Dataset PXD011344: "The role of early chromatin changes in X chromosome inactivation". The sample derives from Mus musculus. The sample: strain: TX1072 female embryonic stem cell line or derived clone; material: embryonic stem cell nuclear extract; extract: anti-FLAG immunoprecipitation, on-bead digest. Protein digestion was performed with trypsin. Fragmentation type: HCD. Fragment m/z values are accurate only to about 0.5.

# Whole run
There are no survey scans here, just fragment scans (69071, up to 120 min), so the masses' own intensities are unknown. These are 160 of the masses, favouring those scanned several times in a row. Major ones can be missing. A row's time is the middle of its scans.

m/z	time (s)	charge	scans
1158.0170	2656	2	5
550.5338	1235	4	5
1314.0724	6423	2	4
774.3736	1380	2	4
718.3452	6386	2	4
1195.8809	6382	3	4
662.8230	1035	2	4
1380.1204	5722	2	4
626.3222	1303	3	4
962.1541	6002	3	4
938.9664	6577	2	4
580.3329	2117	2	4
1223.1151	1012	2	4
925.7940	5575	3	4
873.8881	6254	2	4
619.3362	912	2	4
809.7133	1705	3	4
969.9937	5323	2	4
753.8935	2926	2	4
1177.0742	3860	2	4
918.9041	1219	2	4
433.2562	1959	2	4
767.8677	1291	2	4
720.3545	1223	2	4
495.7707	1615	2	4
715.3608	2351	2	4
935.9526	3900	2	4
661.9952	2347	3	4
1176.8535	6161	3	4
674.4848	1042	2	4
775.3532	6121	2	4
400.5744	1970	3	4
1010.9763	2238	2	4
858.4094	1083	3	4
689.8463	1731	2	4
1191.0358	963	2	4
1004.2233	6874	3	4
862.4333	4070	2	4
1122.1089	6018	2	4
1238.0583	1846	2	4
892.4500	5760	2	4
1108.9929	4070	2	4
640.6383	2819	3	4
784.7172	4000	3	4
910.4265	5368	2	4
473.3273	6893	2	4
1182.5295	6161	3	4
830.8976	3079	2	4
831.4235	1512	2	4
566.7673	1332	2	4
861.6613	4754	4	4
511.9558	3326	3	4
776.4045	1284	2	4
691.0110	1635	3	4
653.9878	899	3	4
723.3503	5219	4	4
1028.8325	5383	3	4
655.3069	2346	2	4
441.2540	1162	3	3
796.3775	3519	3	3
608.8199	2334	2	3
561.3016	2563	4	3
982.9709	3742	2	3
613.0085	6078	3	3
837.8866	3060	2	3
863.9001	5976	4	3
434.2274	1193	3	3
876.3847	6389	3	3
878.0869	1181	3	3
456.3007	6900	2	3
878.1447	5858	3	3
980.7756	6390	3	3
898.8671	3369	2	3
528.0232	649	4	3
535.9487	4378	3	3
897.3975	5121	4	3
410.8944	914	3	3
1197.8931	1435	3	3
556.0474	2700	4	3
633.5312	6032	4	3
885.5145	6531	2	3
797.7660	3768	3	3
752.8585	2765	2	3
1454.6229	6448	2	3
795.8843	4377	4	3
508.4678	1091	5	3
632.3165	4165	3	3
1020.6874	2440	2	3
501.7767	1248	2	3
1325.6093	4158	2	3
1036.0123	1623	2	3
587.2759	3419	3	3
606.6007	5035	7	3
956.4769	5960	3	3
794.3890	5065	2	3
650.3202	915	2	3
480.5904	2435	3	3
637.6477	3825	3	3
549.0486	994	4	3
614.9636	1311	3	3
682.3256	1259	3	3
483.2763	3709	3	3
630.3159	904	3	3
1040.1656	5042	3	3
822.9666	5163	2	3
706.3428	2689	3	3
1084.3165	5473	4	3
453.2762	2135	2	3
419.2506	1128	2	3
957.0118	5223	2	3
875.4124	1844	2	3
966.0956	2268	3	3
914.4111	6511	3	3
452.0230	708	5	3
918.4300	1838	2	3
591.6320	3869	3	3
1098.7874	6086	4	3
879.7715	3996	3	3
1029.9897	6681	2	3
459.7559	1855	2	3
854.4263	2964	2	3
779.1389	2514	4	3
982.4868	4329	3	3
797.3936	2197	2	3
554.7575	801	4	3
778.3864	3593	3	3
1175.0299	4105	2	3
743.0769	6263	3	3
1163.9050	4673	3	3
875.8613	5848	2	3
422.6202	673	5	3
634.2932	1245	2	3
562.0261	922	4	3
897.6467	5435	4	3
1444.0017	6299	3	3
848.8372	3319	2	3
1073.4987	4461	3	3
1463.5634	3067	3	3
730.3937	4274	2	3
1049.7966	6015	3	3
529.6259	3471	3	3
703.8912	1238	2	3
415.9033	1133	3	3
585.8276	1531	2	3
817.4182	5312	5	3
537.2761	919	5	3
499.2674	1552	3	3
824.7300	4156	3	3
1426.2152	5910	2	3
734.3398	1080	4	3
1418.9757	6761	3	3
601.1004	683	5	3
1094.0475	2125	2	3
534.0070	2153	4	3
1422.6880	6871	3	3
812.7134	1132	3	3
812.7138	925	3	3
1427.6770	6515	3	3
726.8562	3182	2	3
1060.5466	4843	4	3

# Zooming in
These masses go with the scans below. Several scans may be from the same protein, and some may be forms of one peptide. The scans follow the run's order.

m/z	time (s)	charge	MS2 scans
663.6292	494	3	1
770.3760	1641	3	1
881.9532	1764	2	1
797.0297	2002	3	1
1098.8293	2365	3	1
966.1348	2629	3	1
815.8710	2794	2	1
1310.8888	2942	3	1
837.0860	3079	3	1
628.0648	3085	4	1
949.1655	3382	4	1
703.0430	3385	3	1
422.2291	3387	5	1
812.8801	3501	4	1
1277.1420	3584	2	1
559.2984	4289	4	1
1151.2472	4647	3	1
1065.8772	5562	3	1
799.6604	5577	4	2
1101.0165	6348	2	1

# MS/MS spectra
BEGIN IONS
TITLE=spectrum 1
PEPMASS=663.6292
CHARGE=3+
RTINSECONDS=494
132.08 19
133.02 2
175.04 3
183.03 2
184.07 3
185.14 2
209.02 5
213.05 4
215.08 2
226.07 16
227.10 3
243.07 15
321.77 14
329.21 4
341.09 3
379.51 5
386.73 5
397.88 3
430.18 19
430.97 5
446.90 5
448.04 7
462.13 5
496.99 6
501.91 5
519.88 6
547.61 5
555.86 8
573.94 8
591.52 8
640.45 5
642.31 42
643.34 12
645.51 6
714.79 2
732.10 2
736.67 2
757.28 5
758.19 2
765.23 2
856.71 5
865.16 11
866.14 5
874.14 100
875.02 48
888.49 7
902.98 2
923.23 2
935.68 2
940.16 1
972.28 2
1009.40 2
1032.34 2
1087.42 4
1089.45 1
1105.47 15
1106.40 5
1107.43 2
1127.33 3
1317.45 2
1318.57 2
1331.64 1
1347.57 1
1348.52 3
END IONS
Identified fragments:
- y1, 175.04
- b2-NH3, 226.07
- b2, 243.07
- y6^2, 321.77
- y3, 329.21
- y4, 430.18
- y6, 642.31
- y6 M+1, 643.34
- y7, 757.28
- y7 M+1, 758.19
- y17-H2O^2 or y17-NH3^2, 865.16
- y17^2, 874.14
- y10, 1032.34
- b13, 1347.57
Proposed sequence: NQPSRPSSCSTSDPDTPGR (0.90)
Protein: Protein Shroom3 (Shroom3, Q9QXN0)

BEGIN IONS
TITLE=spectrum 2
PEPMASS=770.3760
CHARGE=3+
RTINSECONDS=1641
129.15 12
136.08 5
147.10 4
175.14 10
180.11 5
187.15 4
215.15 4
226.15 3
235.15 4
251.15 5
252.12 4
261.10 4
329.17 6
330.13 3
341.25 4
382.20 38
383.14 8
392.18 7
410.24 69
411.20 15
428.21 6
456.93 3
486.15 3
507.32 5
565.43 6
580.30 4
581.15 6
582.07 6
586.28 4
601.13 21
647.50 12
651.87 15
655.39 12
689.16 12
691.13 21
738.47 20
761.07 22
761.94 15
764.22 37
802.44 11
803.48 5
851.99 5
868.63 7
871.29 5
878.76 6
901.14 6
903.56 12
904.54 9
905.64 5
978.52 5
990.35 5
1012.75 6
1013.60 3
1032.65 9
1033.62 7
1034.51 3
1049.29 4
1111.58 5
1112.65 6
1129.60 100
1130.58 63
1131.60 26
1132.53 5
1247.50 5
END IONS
Identified fragments:
- y1-H2O, 129.15
- imm. Y, 136.08
- y1, 147.10
- a2, 175.14
- y2-H2O, 226.15
- y10^2, 565.43
- b6, 586.28
- y11^2, 601.13
- b13^2, 655.39
- precursor-H2O^3, 764.22
- b8-H2O, 802.44
- b8-H2O M+1, 803.48
- b10, 978.52
- y10-H2O, 1111.58
- y10-NH3, 1112.65
- y10, 1129.60
- y10 M+1, 1130.58
Proposed sequence: DSQASPAYSAMAEEVRITASPK (0.90)
Protein: Peroxisome proliferator-activated receptor gamma coactivator 1-beta (Ppargc1b, B2RWT8)

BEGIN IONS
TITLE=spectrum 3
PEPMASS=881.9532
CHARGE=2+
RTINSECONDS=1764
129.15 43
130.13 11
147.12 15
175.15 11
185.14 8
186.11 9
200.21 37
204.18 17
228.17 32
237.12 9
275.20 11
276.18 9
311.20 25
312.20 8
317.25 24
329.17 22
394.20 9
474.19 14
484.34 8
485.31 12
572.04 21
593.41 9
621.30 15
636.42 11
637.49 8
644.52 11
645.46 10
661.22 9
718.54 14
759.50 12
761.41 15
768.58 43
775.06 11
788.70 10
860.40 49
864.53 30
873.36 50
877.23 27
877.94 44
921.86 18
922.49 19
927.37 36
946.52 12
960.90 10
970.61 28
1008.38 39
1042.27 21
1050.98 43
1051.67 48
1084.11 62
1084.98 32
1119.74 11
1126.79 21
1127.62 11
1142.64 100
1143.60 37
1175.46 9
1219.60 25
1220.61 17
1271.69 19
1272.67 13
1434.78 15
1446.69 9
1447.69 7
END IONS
Identified fragments:
- y1-H2O, 129.15
- y1, 147.12
- y2-H2O, 186.11
- a2, 200.21
- y2, 204.18
- b2, 228.17
- b3-H2O, 311.20
- y3, 317.25
- b3, 329.17
- b4-H2O, 474.19
- y10^2, 572.04
- a5, 593.41
- b5, 621.30
- y11^2, 636.42
- y6, 661.22
- b6, 718.54
- y13^2, 768.58
- precursor-H2O^2, 873.36
- y8 or b8, 946.52
- y10, 1142.64
- y10 M+1, 1143.60
- y11, 1271.69
- y11 M+1, 1272.67
- y12, 1434.78
- b12, 1446.69
- b12 M+1, 1447.69
Proposed sequence: NLTYEPVERTQDLGK (0.99)
Protein: Protein Shroom3 (Shroom3, Q9QXN0)

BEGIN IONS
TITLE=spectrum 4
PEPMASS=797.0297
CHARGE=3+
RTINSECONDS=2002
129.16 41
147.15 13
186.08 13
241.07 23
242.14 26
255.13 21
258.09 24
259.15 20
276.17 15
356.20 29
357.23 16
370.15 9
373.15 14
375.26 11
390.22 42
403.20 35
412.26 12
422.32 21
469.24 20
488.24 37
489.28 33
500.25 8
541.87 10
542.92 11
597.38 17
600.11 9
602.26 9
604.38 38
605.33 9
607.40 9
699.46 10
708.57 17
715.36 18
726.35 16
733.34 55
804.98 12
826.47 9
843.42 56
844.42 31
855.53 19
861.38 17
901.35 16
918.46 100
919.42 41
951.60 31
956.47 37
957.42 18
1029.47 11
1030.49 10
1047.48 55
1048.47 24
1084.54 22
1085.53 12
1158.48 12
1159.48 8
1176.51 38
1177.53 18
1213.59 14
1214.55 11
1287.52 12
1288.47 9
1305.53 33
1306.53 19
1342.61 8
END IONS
Identified fragments:
- y1-H2O, 129.16
- y1, 147.15
- b2, 242.14
- y2-H2O, 258.09
- y2, 276.17
- y3-NH3, 373.15
- y3, 390.22
- b7^2, 422.32
- b4, 488.24
- y4, 489.28
- b9^2, 542.92
- y5, 604.38
- y5 M+1, 605.33
- b10^2, 607.40
- y6-H2O, 715.36
- y6, 733.34
- b7-NH3, 826.47
- b7, 843.42
- b7 M+1, 844.42
- y7, 861.38
- y8, 918.46
- y8 M+1, 919.42
- y16^2, 951.60
- b8, 956.47
- b8 M+1, 957.42
- y9-H2O, 1029.47
- y9, 1047.48
- y9 M+1, 1048.47
- b9, 1084.54
- b9 M+1, 1085.53
- y10-H2O, 1158.48
- y10-H2O M+1, 1159.48
- y10, 1176.51
- y10 M+1, 1177.53
- b10, 1213.59
- b10 M+1, 1214.55
- y11-H2O, 1287.52
- y11-H2O M+1, 1288.47
- y11, 1305.53
- y11 M+1, 1306.53
- b11, 1342.61
Proposed sequence: IKDMPEELQEEEGQEDVNEK (0.99)
Protein: Protein Shroom3 (Shroom3, Q9QXN0)

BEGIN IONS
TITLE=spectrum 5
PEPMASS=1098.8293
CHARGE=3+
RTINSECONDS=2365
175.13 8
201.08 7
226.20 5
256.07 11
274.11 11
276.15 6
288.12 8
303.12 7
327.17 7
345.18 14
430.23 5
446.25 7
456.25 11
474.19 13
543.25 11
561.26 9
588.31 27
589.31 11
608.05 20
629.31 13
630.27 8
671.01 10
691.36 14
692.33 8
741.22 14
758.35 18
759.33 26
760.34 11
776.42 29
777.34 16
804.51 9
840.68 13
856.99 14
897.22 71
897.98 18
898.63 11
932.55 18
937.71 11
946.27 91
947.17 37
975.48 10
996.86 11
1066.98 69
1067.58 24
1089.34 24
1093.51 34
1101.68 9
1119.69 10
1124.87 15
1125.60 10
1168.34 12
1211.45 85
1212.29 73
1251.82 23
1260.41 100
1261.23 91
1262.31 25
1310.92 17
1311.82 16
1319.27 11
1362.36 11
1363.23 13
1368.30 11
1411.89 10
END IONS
Identified fragments:
- y1, 175.13
- b3-H2O, 256.07
- b3, 274.11
- y2, 276.15
- b4-H2O, 327.17
- b4, 345.18
- a5, 446.25
- b5-H2O, 456.25
- b5, 474.19
- b6-H2O, 543.25
- b6, 561.26
- y5, 588.31
- y5 M+1, 589.31
- y11^2, 608.05
- y13-H3PO4^2, 671.01
- y6, 691.36
- y6 M+1, 692.33
- b8-H2O, 758.35
- b8-NH3, 759.33
- b8-NH3 M+1, 760.34
- b8, 776.42
- b8 M+1, 777.34
- y7, 804.51
- y24^3, 840.68
- y17-H3PO4^2 or y16^2, 897.22
- y8, 932.55
- y17^2, 946.27
- y19-H3PO4^2, 996.86
- y20^2 or b22^2, 1089.34
- y21^2, 1124.87
- y22^2, 1168.34
- y23^2 or y24-H3PO4^2, 1211.45
- y24^2, 1260.41
- y25^2, 1310.92
- y27-H3PO4^2, 1362.36
Proposed sequence: GSEAESNTPSSASAQPQLNGS(ph)PGKQLCPSQTR (0.90)
Protein: Protein Shroom3 (Shroom3, Q9QXN0)

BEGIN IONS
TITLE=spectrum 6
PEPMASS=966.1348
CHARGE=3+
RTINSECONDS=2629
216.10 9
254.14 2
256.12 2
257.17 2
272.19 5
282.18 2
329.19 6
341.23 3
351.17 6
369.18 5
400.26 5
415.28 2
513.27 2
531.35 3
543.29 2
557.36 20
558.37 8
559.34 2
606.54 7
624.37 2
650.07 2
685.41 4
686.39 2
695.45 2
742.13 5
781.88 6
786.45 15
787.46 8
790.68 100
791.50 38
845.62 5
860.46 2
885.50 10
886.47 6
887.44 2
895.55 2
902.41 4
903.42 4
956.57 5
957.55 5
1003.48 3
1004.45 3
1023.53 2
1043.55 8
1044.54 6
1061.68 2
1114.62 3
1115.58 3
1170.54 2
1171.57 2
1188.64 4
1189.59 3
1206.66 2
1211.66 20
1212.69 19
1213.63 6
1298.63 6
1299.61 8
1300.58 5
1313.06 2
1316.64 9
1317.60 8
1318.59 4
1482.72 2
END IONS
Identified fragments:
- b2, 216.10
- y2-H2O, 254.14
- y2, 272.19
- b3, 329.19
- y3-H2O, 341.23
- b4, 400.26
- b5-H2O, 513.27
- b5, 531.35
- y5, 557.36
- y5 M+1, 558.37
- y12^2, 606.54
- y6, 685.41
- y6 M+1, 686.39
- y15^2, 742.13
- y7, 786.45
- y7 M+1, 787.46
- y16^2, 790.68
- y8, 885.50
- y8 M+1, 886.47
- b8, 902.41
- y9, 956.57
- b9, 1003.48
- y10, 1043.55
- y10 M+1, 1044.54
- y21^2, 1061.68
- y11, 1114.62
- y11 M+1, 1115.58
- b11-NH3, 1171.57
- b11, 1188.64
- b11 M+1, 1189.59
- y12, 1211.66
- y12 M+1, 1212.69
- b12-NH3, 1299.61
- b12-NH3 M+1, 1300.58
- b12, 1316.64
- b12 M+1, 1317.60
- y15, 1482.72
Proposed sequence: SQLAMDQQTGQQPPSSPASAVTQPTSPR isolated at M+1 (0.50) / SQLAMDQQ(deam)TGQQPPSSPASAVTQPTSPR (0.15) / SQLAMDQ(deam)QTGQQPPSSPASAVTQPTSPR (0.15)
Protein: Protein Shroom3 (Shroom3, Q9QXN0), if the peptide is right

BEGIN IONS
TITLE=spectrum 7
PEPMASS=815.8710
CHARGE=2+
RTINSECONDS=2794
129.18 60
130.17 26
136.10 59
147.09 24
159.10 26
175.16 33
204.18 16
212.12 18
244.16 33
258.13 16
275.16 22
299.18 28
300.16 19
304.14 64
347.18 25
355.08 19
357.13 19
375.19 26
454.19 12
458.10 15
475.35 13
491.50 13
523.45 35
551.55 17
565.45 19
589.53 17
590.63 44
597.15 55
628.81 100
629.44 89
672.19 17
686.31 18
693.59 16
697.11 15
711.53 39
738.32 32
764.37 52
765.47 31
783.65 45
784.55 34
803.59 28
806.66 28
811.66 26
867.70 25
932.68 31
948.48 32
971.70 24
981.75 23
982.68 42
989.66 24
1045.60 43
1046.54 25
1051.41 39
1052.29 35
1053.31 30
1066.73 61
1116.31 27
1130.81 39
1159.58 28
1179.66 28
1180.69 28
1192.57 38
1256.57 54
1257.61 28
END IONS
Identified fragments:
- y1-H2O, 129.18
- y1, 147.09
- imm. W, 159.10
- y2, 204.18
- y3-NH3, 258.13
- y3, 275.16
- b3, 304.14
- a4, 347.18
- b4-H2O, 357.13
- b4, 375.19
- b5-H2O, 454.19
- y10^2, 523.45
- y13^2, 628.81
- y7, 764.37
- y7 M+1, 765.47
- y9, 948.48
- y10, 1045.60
- y10 M+1, 1046.54
- y12, 1159.58
- y13, 1256.57
Proposed sequence: MDGAPGGPPSWGM(ox)VAGK (0.99)
Protein: Protein Shroom3 (Shroom3, Q9QXN0)

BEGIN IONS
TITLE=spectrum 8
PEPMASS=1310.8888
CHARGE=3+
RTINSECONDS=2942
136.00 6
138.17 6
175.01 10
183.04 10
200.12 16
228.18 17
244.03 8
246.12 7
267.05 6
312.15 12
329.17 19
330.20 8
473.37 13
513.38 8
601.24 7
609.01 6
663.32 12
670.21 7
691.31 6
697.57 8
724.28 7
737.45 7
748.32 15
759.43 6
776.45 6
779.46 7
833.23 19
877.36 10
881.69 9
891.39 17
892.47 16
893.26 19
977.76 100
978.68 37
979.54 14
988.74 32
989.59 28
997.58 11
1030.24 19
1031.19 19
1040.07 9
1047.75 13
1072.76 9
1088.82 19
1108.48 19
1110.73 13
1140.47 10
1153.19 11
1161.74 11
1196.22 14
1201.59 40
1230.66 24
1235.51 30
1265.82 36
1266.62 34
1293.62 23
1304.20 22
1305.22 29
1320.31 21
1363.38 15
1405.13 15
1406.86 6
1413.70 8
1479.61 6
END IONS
Identified fragments:
- imm. Y, 136.00
- y1, 175.01
- a2, 200.12
- b2, 228.18
- y2, 246.12
- b3-NH3, 312.15
- b3, 329.17
- y4, 473.37
- y6, 691.31
- y7, 748.32
- y8, 877.36
- b9-NH3, 891.39
- b20-H2O^2, 1031.19
- b20^2, 1040.07
- b22^2 or y22-H2O^2, 1161.74
- y34^3, 1201.59
- y12, 1293.62
- b27^2, 1405.13
- y14, 1479.61
Proposed sequence: QVTPGPATRPGYSDYTQGDSWGEGEGDEDEGCDQVAR isolated at M+1 (0.90)
Protein: ADP-ribosylation factor-like protein 6-interacting protein 6 (Arl6ip6, Q8BH07)

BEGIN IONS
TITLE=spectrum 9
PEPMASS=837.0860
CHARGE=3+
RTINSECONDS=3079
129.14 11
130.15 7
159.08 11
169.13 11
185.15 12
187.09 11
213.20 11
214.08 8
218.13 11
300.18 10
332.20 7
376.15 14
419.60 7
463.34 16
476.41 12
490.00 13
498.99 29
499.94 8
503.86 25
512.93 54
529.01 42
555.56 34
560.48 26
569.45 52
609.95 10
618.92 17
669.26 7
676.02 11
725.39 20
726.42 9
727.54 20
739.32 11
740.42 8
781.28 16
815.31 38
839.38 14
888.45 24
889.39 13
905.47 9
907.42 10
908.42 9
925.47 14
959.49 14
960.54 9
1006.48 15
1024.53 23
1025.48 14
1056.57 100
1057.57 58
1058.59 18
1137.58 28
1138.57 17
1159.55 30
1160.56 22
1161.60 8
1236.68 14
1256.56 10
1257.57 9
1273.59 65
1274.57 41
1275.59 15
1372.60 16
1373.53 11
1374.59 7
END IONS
Identified fragments:
- y1-H2O, 129.14
- b2, 159.08
- y2, 218.13
- y4, 376.15
- b8^2, 419.60
- b9^2, 463.34
- b10^2, 512.93
- y10^2, 529.01
- b11^2, 569.45
- b12-H2O^2, 609.95
- b12^2, 618.92
- b13^2, 676.02
- y7, 725.39
- y7 M+1, 726.42
- b14^2, 727.54
- b7, 739.32
- y8, 888.45
- y8 M+1, 889.39
- b9-H2O, 907.42
- b9, 925.47
- y9, 959.49
- y9 M+1, 960.54
- b10-H2O, 1006.48
- b10, 1024.53
- b10 M+1, 1025.48
- y10, 1056.57
- y10 M+1, 1057.57
- b11, 1137.58
- b11 M+1, 1138.57
- y11, 1159.55
- y11 M+1, 1160.56
- b12, 1236.68
- y12-NH3, 1256.56
- y12-NH3 M+1, 1257.57
- y12, 1273.59
- y12 M+1, 1274.57
- y13, 1372.60
- y13 M+1, 1373.53
Proposed sequence: ASDHKEAVSVLVNCPAYYSVSAAK (0.99)
Protein: Protein Shroom3 (Shroom3, Q9QXN0)

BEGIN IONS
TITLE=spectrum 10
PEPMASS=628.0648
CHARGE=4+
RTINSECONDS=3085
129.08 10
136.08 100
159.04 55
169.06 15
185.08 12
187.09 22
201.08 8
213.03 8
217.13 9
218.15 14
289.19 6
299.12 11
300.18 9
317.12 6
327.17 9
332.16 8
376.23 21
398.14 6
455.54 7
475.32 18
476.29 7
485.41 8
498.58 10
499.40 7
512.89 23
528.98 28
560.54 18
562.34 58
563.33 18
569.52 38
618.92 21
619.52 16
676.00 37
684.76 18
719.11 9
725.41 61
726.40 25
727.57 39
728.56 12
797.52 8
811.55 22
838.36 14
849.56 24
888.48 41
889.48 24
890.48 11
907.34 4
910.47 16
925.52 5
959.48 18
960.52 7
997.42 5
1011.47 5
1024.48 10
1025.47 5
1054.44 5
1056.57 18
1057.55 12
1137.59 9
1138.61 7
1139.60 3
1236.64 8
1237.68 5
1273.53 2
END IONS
The same neutral mass as scan 9, in a different charge state and at about the same time. The peaks in common include scan 9's y2, y4, y7, y8, y9, y10, y10^2 and y12.
Identified fragments:
- y1-H2O, 129.08
- imm. Y, 136.08
- b2, 159.04
- y2-NH3, 201.08
- y2, 218.15
- y3, 289.19
- y4, 376.23
- y5, 475.32
- y5 M+1, 476.29
- b10^2, 512.89
- y10^2, 528.98
- y6, 562.34
- y6 M+1, 563.33
- b11^2, 569.52
- b12^2, 618.92
- b13^2, 676.00
- y7, 725.41
- y7 M+1, 726.40
- b14^2, 727.57
- b16^2, 811.55
- b8, 838.36
- y8, 888.48
- y8 M+1, 889.48
- b9, 925.52
- y9, 959.48
- y9 M+1, 960.52
- b10, 1024.48
- b10 M+1, 1025.47
- y10, 1056.57
- y10 M+1, 1057.55
- b11, 1137.59
- b11 M+1, 1138.61
- b12, 1236.64
- b12 M+1, 1237.68
- y12, 1273.53
Proposed sequence: ASDHKEAVSVLVNCPAYYSVSAAK (0.99)
Protein: Protein Shroom3 (Shroom3, Q9QXN0)

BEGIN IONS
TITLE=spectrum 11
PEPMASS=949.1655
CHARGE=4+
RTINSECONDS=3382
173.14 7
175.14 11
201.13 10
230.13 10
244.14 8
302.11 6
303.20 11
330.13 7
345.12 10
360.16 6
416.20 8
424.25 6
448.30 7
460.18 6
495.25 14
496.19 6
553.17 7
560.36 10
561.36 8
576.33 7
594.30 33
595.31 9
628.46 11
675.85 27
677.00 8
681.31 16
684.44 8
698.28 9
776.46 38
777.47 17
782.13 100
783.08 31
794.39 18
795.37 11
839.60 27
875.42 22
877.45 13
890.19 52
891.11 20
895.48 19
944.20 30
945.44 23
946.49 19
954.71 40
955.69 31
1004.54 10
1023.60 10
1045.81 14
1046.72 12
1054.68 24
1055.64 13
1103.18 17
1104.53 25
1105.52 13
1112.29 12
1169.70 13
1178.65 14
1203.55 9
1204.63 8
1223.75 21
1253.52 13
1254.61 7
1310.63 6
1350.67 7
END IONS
Identified fragments:
- y1, 175.14
- b3, 230.13
- y2, 303.20
- y5^2, 345.12
- b5, 424.25
- b10^2, 448.30
- b6, 495.25
- y4, 560.36
- b7-H2O, 576.33
- b7, 594.30
- b7 M+1, 595.31
- b8, 681.31
- b15^2, 684.44
- y6, 776.46
- y13^2, 782.13
- b9, 794.39
- b9 M+1, 795.37
- y14^2, 839.60
- y7, 875.42
- b10-H2O, 877.45
- y15^2, 890.19
- b10, 895.48
- b19^2, 944.20
- y16^2, 954.71
- b11, 1023.60
- y17-H2O^2, 1054.68
- y9, 1104.53
- y9 M+1, 1105.52
- y19^2, 1178.65
- y10, 1203.55
- y10 M+1, 1204.63
- b13, 1253.52
- b13 M+1, 1254.61
- b14, 1310.63
- y11, 1350.67
Proposed sequence: ASAGHAVSITQDDGGADDW(diox)ETDPDFVNDVSEKEQR (0.85)
Protein: Src substrate cortactin (Cttn, Q60598)

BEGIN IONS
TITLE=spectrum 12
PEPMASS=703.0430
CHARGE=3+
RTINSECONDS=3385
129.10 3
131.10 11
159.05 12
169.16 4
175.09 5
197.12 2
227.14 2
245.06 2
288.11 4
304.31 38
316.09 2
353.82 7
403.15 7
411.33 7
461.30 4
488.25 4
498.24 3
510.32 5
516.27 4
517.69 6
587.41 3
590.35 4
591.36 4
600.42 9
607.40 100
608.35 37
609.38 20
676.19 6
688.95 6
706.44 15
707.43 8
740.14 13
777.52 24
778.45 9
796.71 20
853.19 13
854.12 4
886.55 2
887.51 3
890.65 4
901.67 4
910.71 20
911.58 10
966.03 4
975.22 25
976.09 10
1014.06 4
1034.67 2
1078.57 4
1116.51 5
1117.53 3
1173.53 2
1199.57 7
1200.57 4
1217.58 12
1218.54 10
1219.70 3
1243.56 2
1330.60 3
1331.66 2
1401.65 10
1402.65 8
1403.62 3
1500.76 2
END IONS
Identified fragments:
- a2, 131.10
- b2, 159.05
- y1, 175.09
- b3, 288.11
- y5^2, 304.31
- y6^2, 353.82
- b4, 403.15
- y3, 411.33
- b5-H2O, 498.24
- y4, 510.32
- b5, 516.27
- y5-NH3, 590.35
- b11-H2O^2, 600.42
- y5, 607.40
- y5 M+1, 608.35
- y6, 706.44
- y6 M+1, 707.43
- y13^2, 740.14
- y7, 777.52
- y7 M+1, 778.45
- y14^2, 796.71
- y15^2, 853.19
- y8, 890.65
- y16^2, 910.71
- y17-H2O^2, 966.03
- y17^2, 975.22
- b10, 1116.51
- b10 M+1, 1117.53
- b11-H2O, 1199.57
- b11, 1217.58
- b11 M+1, 1218.54
- b12, 1330.60
- b12 M+1, 1331.66
- b13, 1401.65
- b13 M+1, 1402.65
- b14, 1500.76
Proposed sequence: SAEDLLERSDTLAVPVHVR (0.99)
Protein: Protein Shroom3 (Shroom3, Q9QXN0)

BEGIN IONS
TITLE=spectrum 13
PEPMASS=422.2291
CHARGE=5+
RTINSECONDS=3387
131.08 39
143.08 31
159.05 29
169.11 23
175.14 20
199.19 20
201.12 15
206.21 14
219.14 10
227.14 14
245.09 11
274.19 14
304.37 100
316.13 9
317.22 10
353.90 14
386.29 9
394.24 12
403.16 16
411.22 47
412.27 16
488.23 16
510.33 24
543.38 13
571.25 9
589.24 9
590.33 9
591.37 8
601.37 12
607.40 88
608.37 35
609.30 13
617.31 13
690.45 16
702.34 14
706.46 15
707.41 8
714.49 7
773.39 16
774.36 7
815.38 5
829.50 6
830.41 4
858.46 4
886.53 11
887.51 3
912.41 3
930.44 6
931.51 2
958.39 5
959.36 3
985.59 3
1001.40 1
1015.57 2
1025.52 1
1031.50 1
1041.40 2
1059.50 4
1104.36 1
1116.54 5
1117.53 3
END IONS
The same neutral mass as scan 12, at another charge and at about the same time. The peaks in common include that scan's b10, y1, y3, y4, y5, y5^2, y6 and y6^2.
Identified fragments:
- a2, 131.08
- b2, 159.05
- y1, 175.14
- y3^2, 206.21
- y2, 274.19
- y5^2, 304.37
- y6^2, 353.90
- y3-NH3, 394.24
- b4, 403.16
- y3, 411.22
- y3 M+1, 412.27
- y4, 510.33
- y5-NH3, 590.33
- y5, 607.40
- y5 M+1, 608.37
- y6, 706.46
- y6 M+1, 707.41
- a8, 886.53
- b10, 1116.54
- b10 M+1, 1117.53
Proposed sequence: SAEDLLERSDTLAVPVHVR (0.99)
Protein: Protein Shroom3 (Shroom3, Q9QXN0)

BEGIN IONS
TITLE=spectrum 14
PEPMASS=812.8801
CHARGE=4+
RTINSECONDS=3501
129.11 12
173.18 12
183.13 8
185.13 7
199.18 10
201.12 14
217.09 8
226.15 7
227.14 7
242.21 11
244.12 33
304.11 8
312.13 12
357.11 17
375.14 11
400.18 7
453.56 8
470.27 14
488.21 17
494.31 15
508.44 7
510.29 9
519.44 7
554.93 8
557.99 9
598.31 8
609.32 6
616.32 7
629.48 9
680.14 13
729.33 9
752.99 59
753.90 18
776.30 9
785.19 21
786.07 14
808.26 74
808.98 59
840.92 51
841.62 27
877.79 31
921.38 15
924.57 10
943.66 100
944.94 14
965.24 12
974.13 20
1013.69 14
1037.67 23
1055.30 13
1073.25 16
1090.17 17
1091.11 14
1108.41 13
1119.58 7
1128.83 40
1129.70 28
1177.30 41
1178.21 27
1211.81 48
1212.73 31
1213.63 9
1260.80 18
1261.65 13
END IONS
Identified fragments:
- y1-H2O, 129.11
- a2, 173.18
- b2-H2O, 183.13
- b2, 201.12
- y2-H2O, 226.15
- y2-NH3, 227.14
- y2, 244.12
- b3-H2O, 312.13
- b4-NH3, 400.18
- b5-H2O, 470.27
- b5, 488.21
- y4, 494.31
- y8^2, 508.44
- y9^2, 557.99
- y5, 609.32
- b7, 729.33
- y21^3, 840.92
- y23^3, 921.38
- y15^2 or y24^3, 944.94
- y25^3, 974.13
- y20^2, 1211.81
- y21^2, 1260.80
Proposed sequence: ISESALQPSPPPRGDY(ph)DDEVFMKDLHPK (0.55) / ISESALQPS(ph)PPPRGDYDDEVFMKDLHPK (0.30)
Too few site-determining ions to place the modification firmly.
Protein: Protein Shroom3 (Shroom3, Q9QXN0)

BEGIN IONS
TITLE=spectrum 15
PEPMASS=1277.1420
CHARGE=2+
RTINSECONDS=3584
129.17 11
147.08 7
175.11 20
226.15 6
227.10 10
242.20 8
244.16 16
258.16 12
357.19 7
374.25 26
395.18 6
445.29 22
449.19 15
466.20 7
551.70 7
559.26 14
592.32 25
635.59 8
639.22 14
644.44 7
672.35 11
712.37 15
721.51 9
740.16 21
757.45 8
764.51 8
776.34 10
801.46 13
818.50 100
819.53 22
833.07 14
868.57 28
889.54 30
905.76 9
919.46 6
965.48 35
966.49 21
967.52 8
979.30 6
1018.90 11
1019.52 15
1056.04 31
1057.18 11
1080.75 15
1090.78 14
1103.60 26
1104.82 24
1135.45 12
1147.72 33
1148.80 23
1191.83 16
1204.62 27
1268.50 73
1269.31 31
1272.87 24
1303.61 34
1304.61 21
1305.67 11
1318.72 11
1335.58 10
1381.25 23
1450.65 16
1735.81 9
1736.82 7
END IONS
Identified fragments:
- y1-H2O, 129.17
- y1, 147.08
- y2-H2O, 242.20
- b2, 258.16
- y3-NH3, 357.19
- y3, 374.25
- b3, 395.18
- y4, 445.29
- b4-NH3, 449.19
- b4, 466.20
- y5, 592.32
- y6 or b6, 721.51
- y14-H2O^2, 757.45
- b14^2, 776.34
- y7-NH3, 801.46
- y7, 818.50
- y7 M+1, 819.53
- b15^2, 833.07
- b16^2, 868.57
- y8, 889.54
- b8, 965.48
- b8 M+1, 966.49
- b20^2, 1090.78
- y10, 1103.60
- b10, 1135.45
- b21^2, 1147.72
- precursor-H2O^2, 1268.50
- b12-NH3, 1318.72
- b12, 1335.58
- b13, 1450.65
- b16, 1735.81
- b16 M+1, 1736.82
Proposed sequence: WAHAVREDGLAEDTLAPEFANLK (0.99)
Protein: Protein Shroom3 (Shroom3, Q9QXN0)

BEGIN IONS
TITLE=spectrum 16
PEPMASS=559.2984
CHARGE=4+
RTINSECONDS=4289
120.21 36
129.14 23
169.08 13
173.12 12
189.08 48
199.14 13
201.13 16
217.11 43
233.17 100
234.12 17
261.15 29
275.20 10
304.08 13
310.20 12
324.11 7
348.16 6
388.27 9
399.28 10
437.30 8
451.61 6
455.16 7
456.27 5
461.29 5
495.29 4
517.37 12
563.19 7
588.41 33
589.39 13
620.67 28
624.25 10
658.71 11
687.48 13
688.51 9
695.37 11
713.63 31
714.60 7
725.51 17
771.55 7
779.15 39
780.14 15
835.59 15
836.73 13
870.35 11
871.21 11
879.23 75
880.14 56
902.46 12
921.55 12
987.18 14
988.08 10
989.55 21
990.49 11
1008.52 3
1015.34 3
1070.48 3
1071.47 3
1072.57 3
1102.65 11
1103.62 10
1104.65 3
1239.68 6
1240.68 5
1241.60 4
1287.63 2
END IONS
Identified fragments:
- imm. F, 120.21
- y1-H2O, 129.14
- a2, 233.17
- b2, 261.15
- y2, 275.20
- b3, 348.16
- y3, 388.27
- y9^2, 495.29
- y4, 517.37
- y5, 588.41
- y5 M+1, 589.39
- y11^2, 620.67
- y17^3, 658.71
- y6, 687.48
- y12^2, 713.63
- y13^2, 779.15
- y14^2, 835.59
- y15^2, 879.23
- y8, 902.46
- y17^2, 987.18
- y9, 989.55
- y9 M+1, 990.49
- y10, 1102.65
- y11, 1239.68
- y11 M+1, 1240.68
Proposed sequence: FLSESLMWHISSQVAELKK isolated at M+1 (0.90)
Protein: Nck-associated protein 1 (Nckap1, P28660)

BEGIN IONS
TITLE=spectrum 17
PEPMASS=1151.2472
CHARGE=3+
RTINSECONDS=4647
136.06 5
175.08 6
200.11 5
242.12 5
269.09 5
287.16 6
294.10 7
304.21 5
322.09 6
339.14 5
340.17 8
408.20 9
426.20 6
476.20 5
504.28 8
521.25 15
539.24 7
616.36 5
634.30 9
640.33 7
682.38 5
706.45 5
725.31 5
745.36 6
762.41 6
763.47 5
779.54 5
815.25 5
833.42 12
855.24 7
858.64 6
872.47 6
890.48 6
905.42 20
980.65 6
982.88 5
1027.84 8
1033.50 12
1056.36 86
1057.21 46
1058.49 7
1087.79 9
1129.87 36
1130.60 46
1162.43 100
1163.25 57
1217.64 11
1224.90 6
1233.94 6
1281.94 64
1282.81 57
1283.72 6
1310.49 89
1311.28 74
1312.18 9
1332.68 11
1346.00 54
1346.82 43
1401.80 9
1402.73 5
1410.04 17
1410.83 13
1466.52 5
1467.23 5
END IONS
Identified fragments:
- imm. Y, 136.06
- y1, 175.08
- b2, 200.11
- b3-H2O, 269.09
- b3, 287.16
- b4-H2O, 340.17
- b5-NH3, 504.28
- b5, 521.25
- b6-H2O, 616.36
- b6, 634.30
- y6, 682.38
- b7-NH3, 745.36
- b7, 762.41
- y14^2, 779.54
- b8 or b18^2, 833.42
- y16^2, 858.64
- b9-H2O, 872.47
- b9, 890.48
- y20^2, 1027.84
- y21^2, 1056.36
- b11, 1058.49
- b12, 1129.87
- y23^2, 1162.43
- y26^2, 1281.94
- y27^2, 1310.49
- y28^2, 1346.00
- y29^2, 1410.04
- y30^2, 1466.52
Proposed sequence: AQSAYLQAGPAAPDGPGLASACSLSSLREPEALPR (0.90)
Protein: Protein Shroom3 (Shroom3, Q9QXN0)

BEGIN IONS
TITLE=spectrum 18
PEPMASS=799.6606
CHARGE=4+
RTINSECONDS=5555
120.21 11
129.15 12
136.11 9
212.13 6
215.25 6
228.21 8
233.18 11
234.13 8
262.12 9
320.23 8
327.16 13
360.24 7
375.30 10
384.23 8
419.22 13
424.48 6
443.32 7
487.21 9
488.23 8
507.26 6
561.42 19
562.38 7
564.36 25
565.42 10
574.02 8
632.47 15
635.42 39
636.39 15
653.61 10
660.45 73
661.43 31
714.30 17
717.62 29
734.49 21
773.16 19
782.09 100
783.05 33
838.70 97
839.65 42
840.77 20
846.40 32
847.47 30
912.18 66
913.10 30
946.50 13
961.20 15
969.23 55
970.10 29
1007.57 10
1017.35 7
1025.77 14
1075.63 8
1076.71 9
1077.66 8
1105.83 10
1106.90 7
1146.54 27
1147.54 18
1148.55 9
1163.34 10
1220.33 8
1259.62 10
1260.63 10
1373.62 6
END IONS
Identified fragments:
- imm. F, 120.21
- y1-H2O, 129.15
- y3, 360.24
- y8^2, 424.48
- y4, 507.26
- b5, 561.42
- b5 M+1, 562.38
- y5, 564.36
- y5 M+1, 565.42
- b11^2, 574.02
- a6, 632.47
- y6, 635.42
- y6 M+1, 636.39
- b6, 660.45
- b6 M+1, 661.43
- y13^2, 717.62
- y7, 734.49
- y14-H2O^2, 773.16
- y14^2, 782.09
- y15^2, 838.70
- y23^3, 846.40
- y16^2, 912.18
- b17^2 or y9, 946.50
- y17^2, 969.23
- y18^2, 1025.77
- y10, 1075.63
- y20^2, 1105.83
- b11, 1146.54
- b11 M+1, 1147.54
- y21^2, 1163.34
- y22^2, 1220.33
- b12 or y23-H2O^2, 1259.62
- b13, 1373.62
Proposed sequence: KITAFVPNDGCLNFIEENDEVLVAGFGRK (0.99)
Protein: Small ribosomal subunit protein uS12 (Rps23, P62267)

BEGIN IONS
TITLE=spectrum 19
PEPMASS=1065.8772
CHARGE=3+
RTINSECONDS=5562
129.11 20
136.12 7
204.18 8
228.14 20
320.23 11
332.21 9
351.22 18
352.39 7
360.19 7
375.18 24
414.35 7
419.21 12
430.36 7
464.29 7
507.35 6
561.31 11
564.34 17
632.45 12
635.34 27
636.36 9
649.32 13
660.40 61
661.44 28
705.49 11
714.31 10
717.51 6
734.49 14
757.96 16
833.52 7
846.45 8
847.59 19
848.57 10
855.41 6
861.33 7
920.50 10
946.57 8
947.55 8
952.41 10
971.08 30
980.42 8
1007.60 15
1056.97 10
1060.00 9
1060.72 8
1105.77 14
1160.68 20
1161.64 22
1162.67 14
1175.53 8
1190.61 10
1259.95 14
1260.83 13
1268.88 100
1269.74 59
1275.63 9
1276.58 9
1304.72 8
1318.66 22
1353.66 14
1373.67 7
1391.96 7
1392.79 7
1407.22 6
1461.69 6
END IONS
The same neutral mass as scan 18, at another charge and at about the same time. Recurring here: scan 18's b13, y3, y4, y5, y6, y7, y20^2 and y23^3.
Identified fragments:
- y1-H2O, 129.11
- y3, 360.19
- b4, 414.35
- y4, 507.35
- b5, 561.31
- y5, 564.34
- a6, 632.45
- y6, 635.34
- y6 M+1, 636.36
- b6, 660.40
- b6 M+1, 661.44
- y7, 734.49
- y23^3, 846.45
- y8, 847.59
- y8 M+1, 848.57
- y9 or b17^2, 946.57
- precursor-H2O^3, 1060.00
- y20^2, 1105.77
- b21^2, 1175.53
- y11, 1190.61
- y23^2, 1268.88
- y12, 1304.72
- b13, 1373.67
- y25^2, 1391.96
Proposed sequence: KITAFVPNDGCLNFIEENDEVLVAGFGRK (0.99)
Protein: Small ribosomal subunit protein uS12 (Rps23, P62267)

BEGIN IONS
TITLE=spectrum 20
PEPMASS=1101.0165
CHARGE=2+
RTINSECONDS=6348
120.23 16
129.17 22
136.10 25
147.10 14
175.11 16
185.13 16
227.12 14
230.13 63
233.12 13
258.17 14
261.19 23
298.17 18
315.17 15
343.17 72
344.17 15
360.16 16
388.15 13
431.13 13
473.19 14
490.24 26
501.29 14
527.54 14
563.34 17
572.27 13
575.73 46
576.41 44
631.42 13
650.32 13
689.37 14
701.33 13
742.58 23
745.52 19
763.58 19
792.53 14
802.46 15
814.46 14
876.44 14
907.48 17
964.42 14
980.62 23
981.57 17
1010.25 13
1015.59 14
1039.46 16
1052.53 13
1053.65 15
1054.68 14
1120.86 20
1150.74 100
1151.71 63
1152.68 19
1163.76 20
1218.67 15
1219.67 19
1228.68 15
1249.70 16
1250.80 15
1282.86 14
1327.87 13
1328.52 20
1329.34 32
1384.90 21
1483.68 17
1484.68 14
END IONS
Identified fragments:
- imm. F, 120.23
- y1-H2O, 129.17
- imm. Y, 136.10
- y1, 147.10
- b2, 230.13
- y2, 261.19
- a3, 315.17
- b3, 343.17
- b4-NH3, 473.19
- b4, 490.24
- y5, 631.42
- b6-NH3, 701.33
- y12^2, 742.58
- y7, 907.48
- y12, 1483.68
- y12 M+1, 1484.68
Proposed sequence: DNIFIDPGYQMFEQELNK (0.99)
Protein: Zinc finger MYM-type protein 2 (Zmym2, Q9CU65)

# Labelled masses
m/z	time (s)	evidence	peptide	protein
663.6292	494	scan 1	NQPSRPSSCSTSDPDTPGR	Shroom3
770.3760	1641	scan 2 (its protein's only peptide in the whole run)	DSQASPAYSAMAEEVRITASPK	Ppargc1b (rests on one peptide)
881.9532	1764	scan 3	NLTYEPVERTQDLGK	Shroom3
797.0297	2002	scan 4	IKDMPEELQEEEGQEDVNEK	Shroom3
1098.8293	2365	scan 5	GSEAESNTPSSASAQPQLNGS(ph)PGKQLCPSQTR	Shroom3
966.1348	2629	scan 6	SQLAMDQQTGQQPPSSPASAVTQPTSPR isolated at M+1 (uncertain)	Shroom3, if the peptide is right
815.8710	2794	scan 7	MDGAPGGPPSWGM(ox)VAGK	Shroom3
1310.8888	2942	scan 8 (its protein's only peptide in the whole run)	QVTPGPATRPGYSDYTQGDSWGEGEGDEDEGCDQVAR isolated at M+1	Arl6ip6 (rests on one peptide)
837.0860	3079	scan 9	ASDHKEAVSVLVNCPAYYSVSAAK	Shroom3
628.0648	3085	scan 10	ASDHKEAVSVLVNCPAYYSVSAAK	Shroom3
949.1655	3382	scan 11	ASAGHAVSITQDDGGADDW(diox)ETDPDFVNDVSEKEQR	Cttn
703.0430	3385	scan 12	SAEDLLERSDTLAVPVHVR	Shroom3
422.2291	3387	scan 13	SAEDLLERSDTLAVPVHVR	Shroom3
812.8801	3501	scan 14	ISESALQPSPPPRGDY(ph)DDEVFMKDLHPK (site uncertain)	Shroom3
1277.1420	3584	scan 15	WAHAVREDGLAEDTLAPEFANLK	Shroom3
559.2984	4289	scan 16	FLSESLMWHISSQVAELKK isolated at M+1	Nckap1
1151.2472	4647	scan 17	AQSAYLQAGPAAPDGPGLASACSLSSLREPEALPR	Shroom3
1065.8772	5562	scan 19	KITAFVPNDGCLNFIEENDEVLVAGFGRK	Rps23
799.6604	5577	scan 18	KITAFVPNDGCLNFIEENDEVLVAGFGRK	Rps23
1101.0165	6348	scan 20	DNIFIDPGYQMFEQELNK	Zmym2

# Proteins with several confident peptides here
- Scans 1, 3, 4, 5, 7, 9, 10, 12, 13, 14, 15 and 17: 10 peptides of Protein Shroom3 (Shroom3, Q9QXN0). These scans cover residues 1107-1141, 1197-1213, 1219-1237, 1427-1449, 1453-1471, 1476-1503, 1597-1643, 1723-1746 and 1753-1772 of its 1986 residues. Scan 6 may belong here too.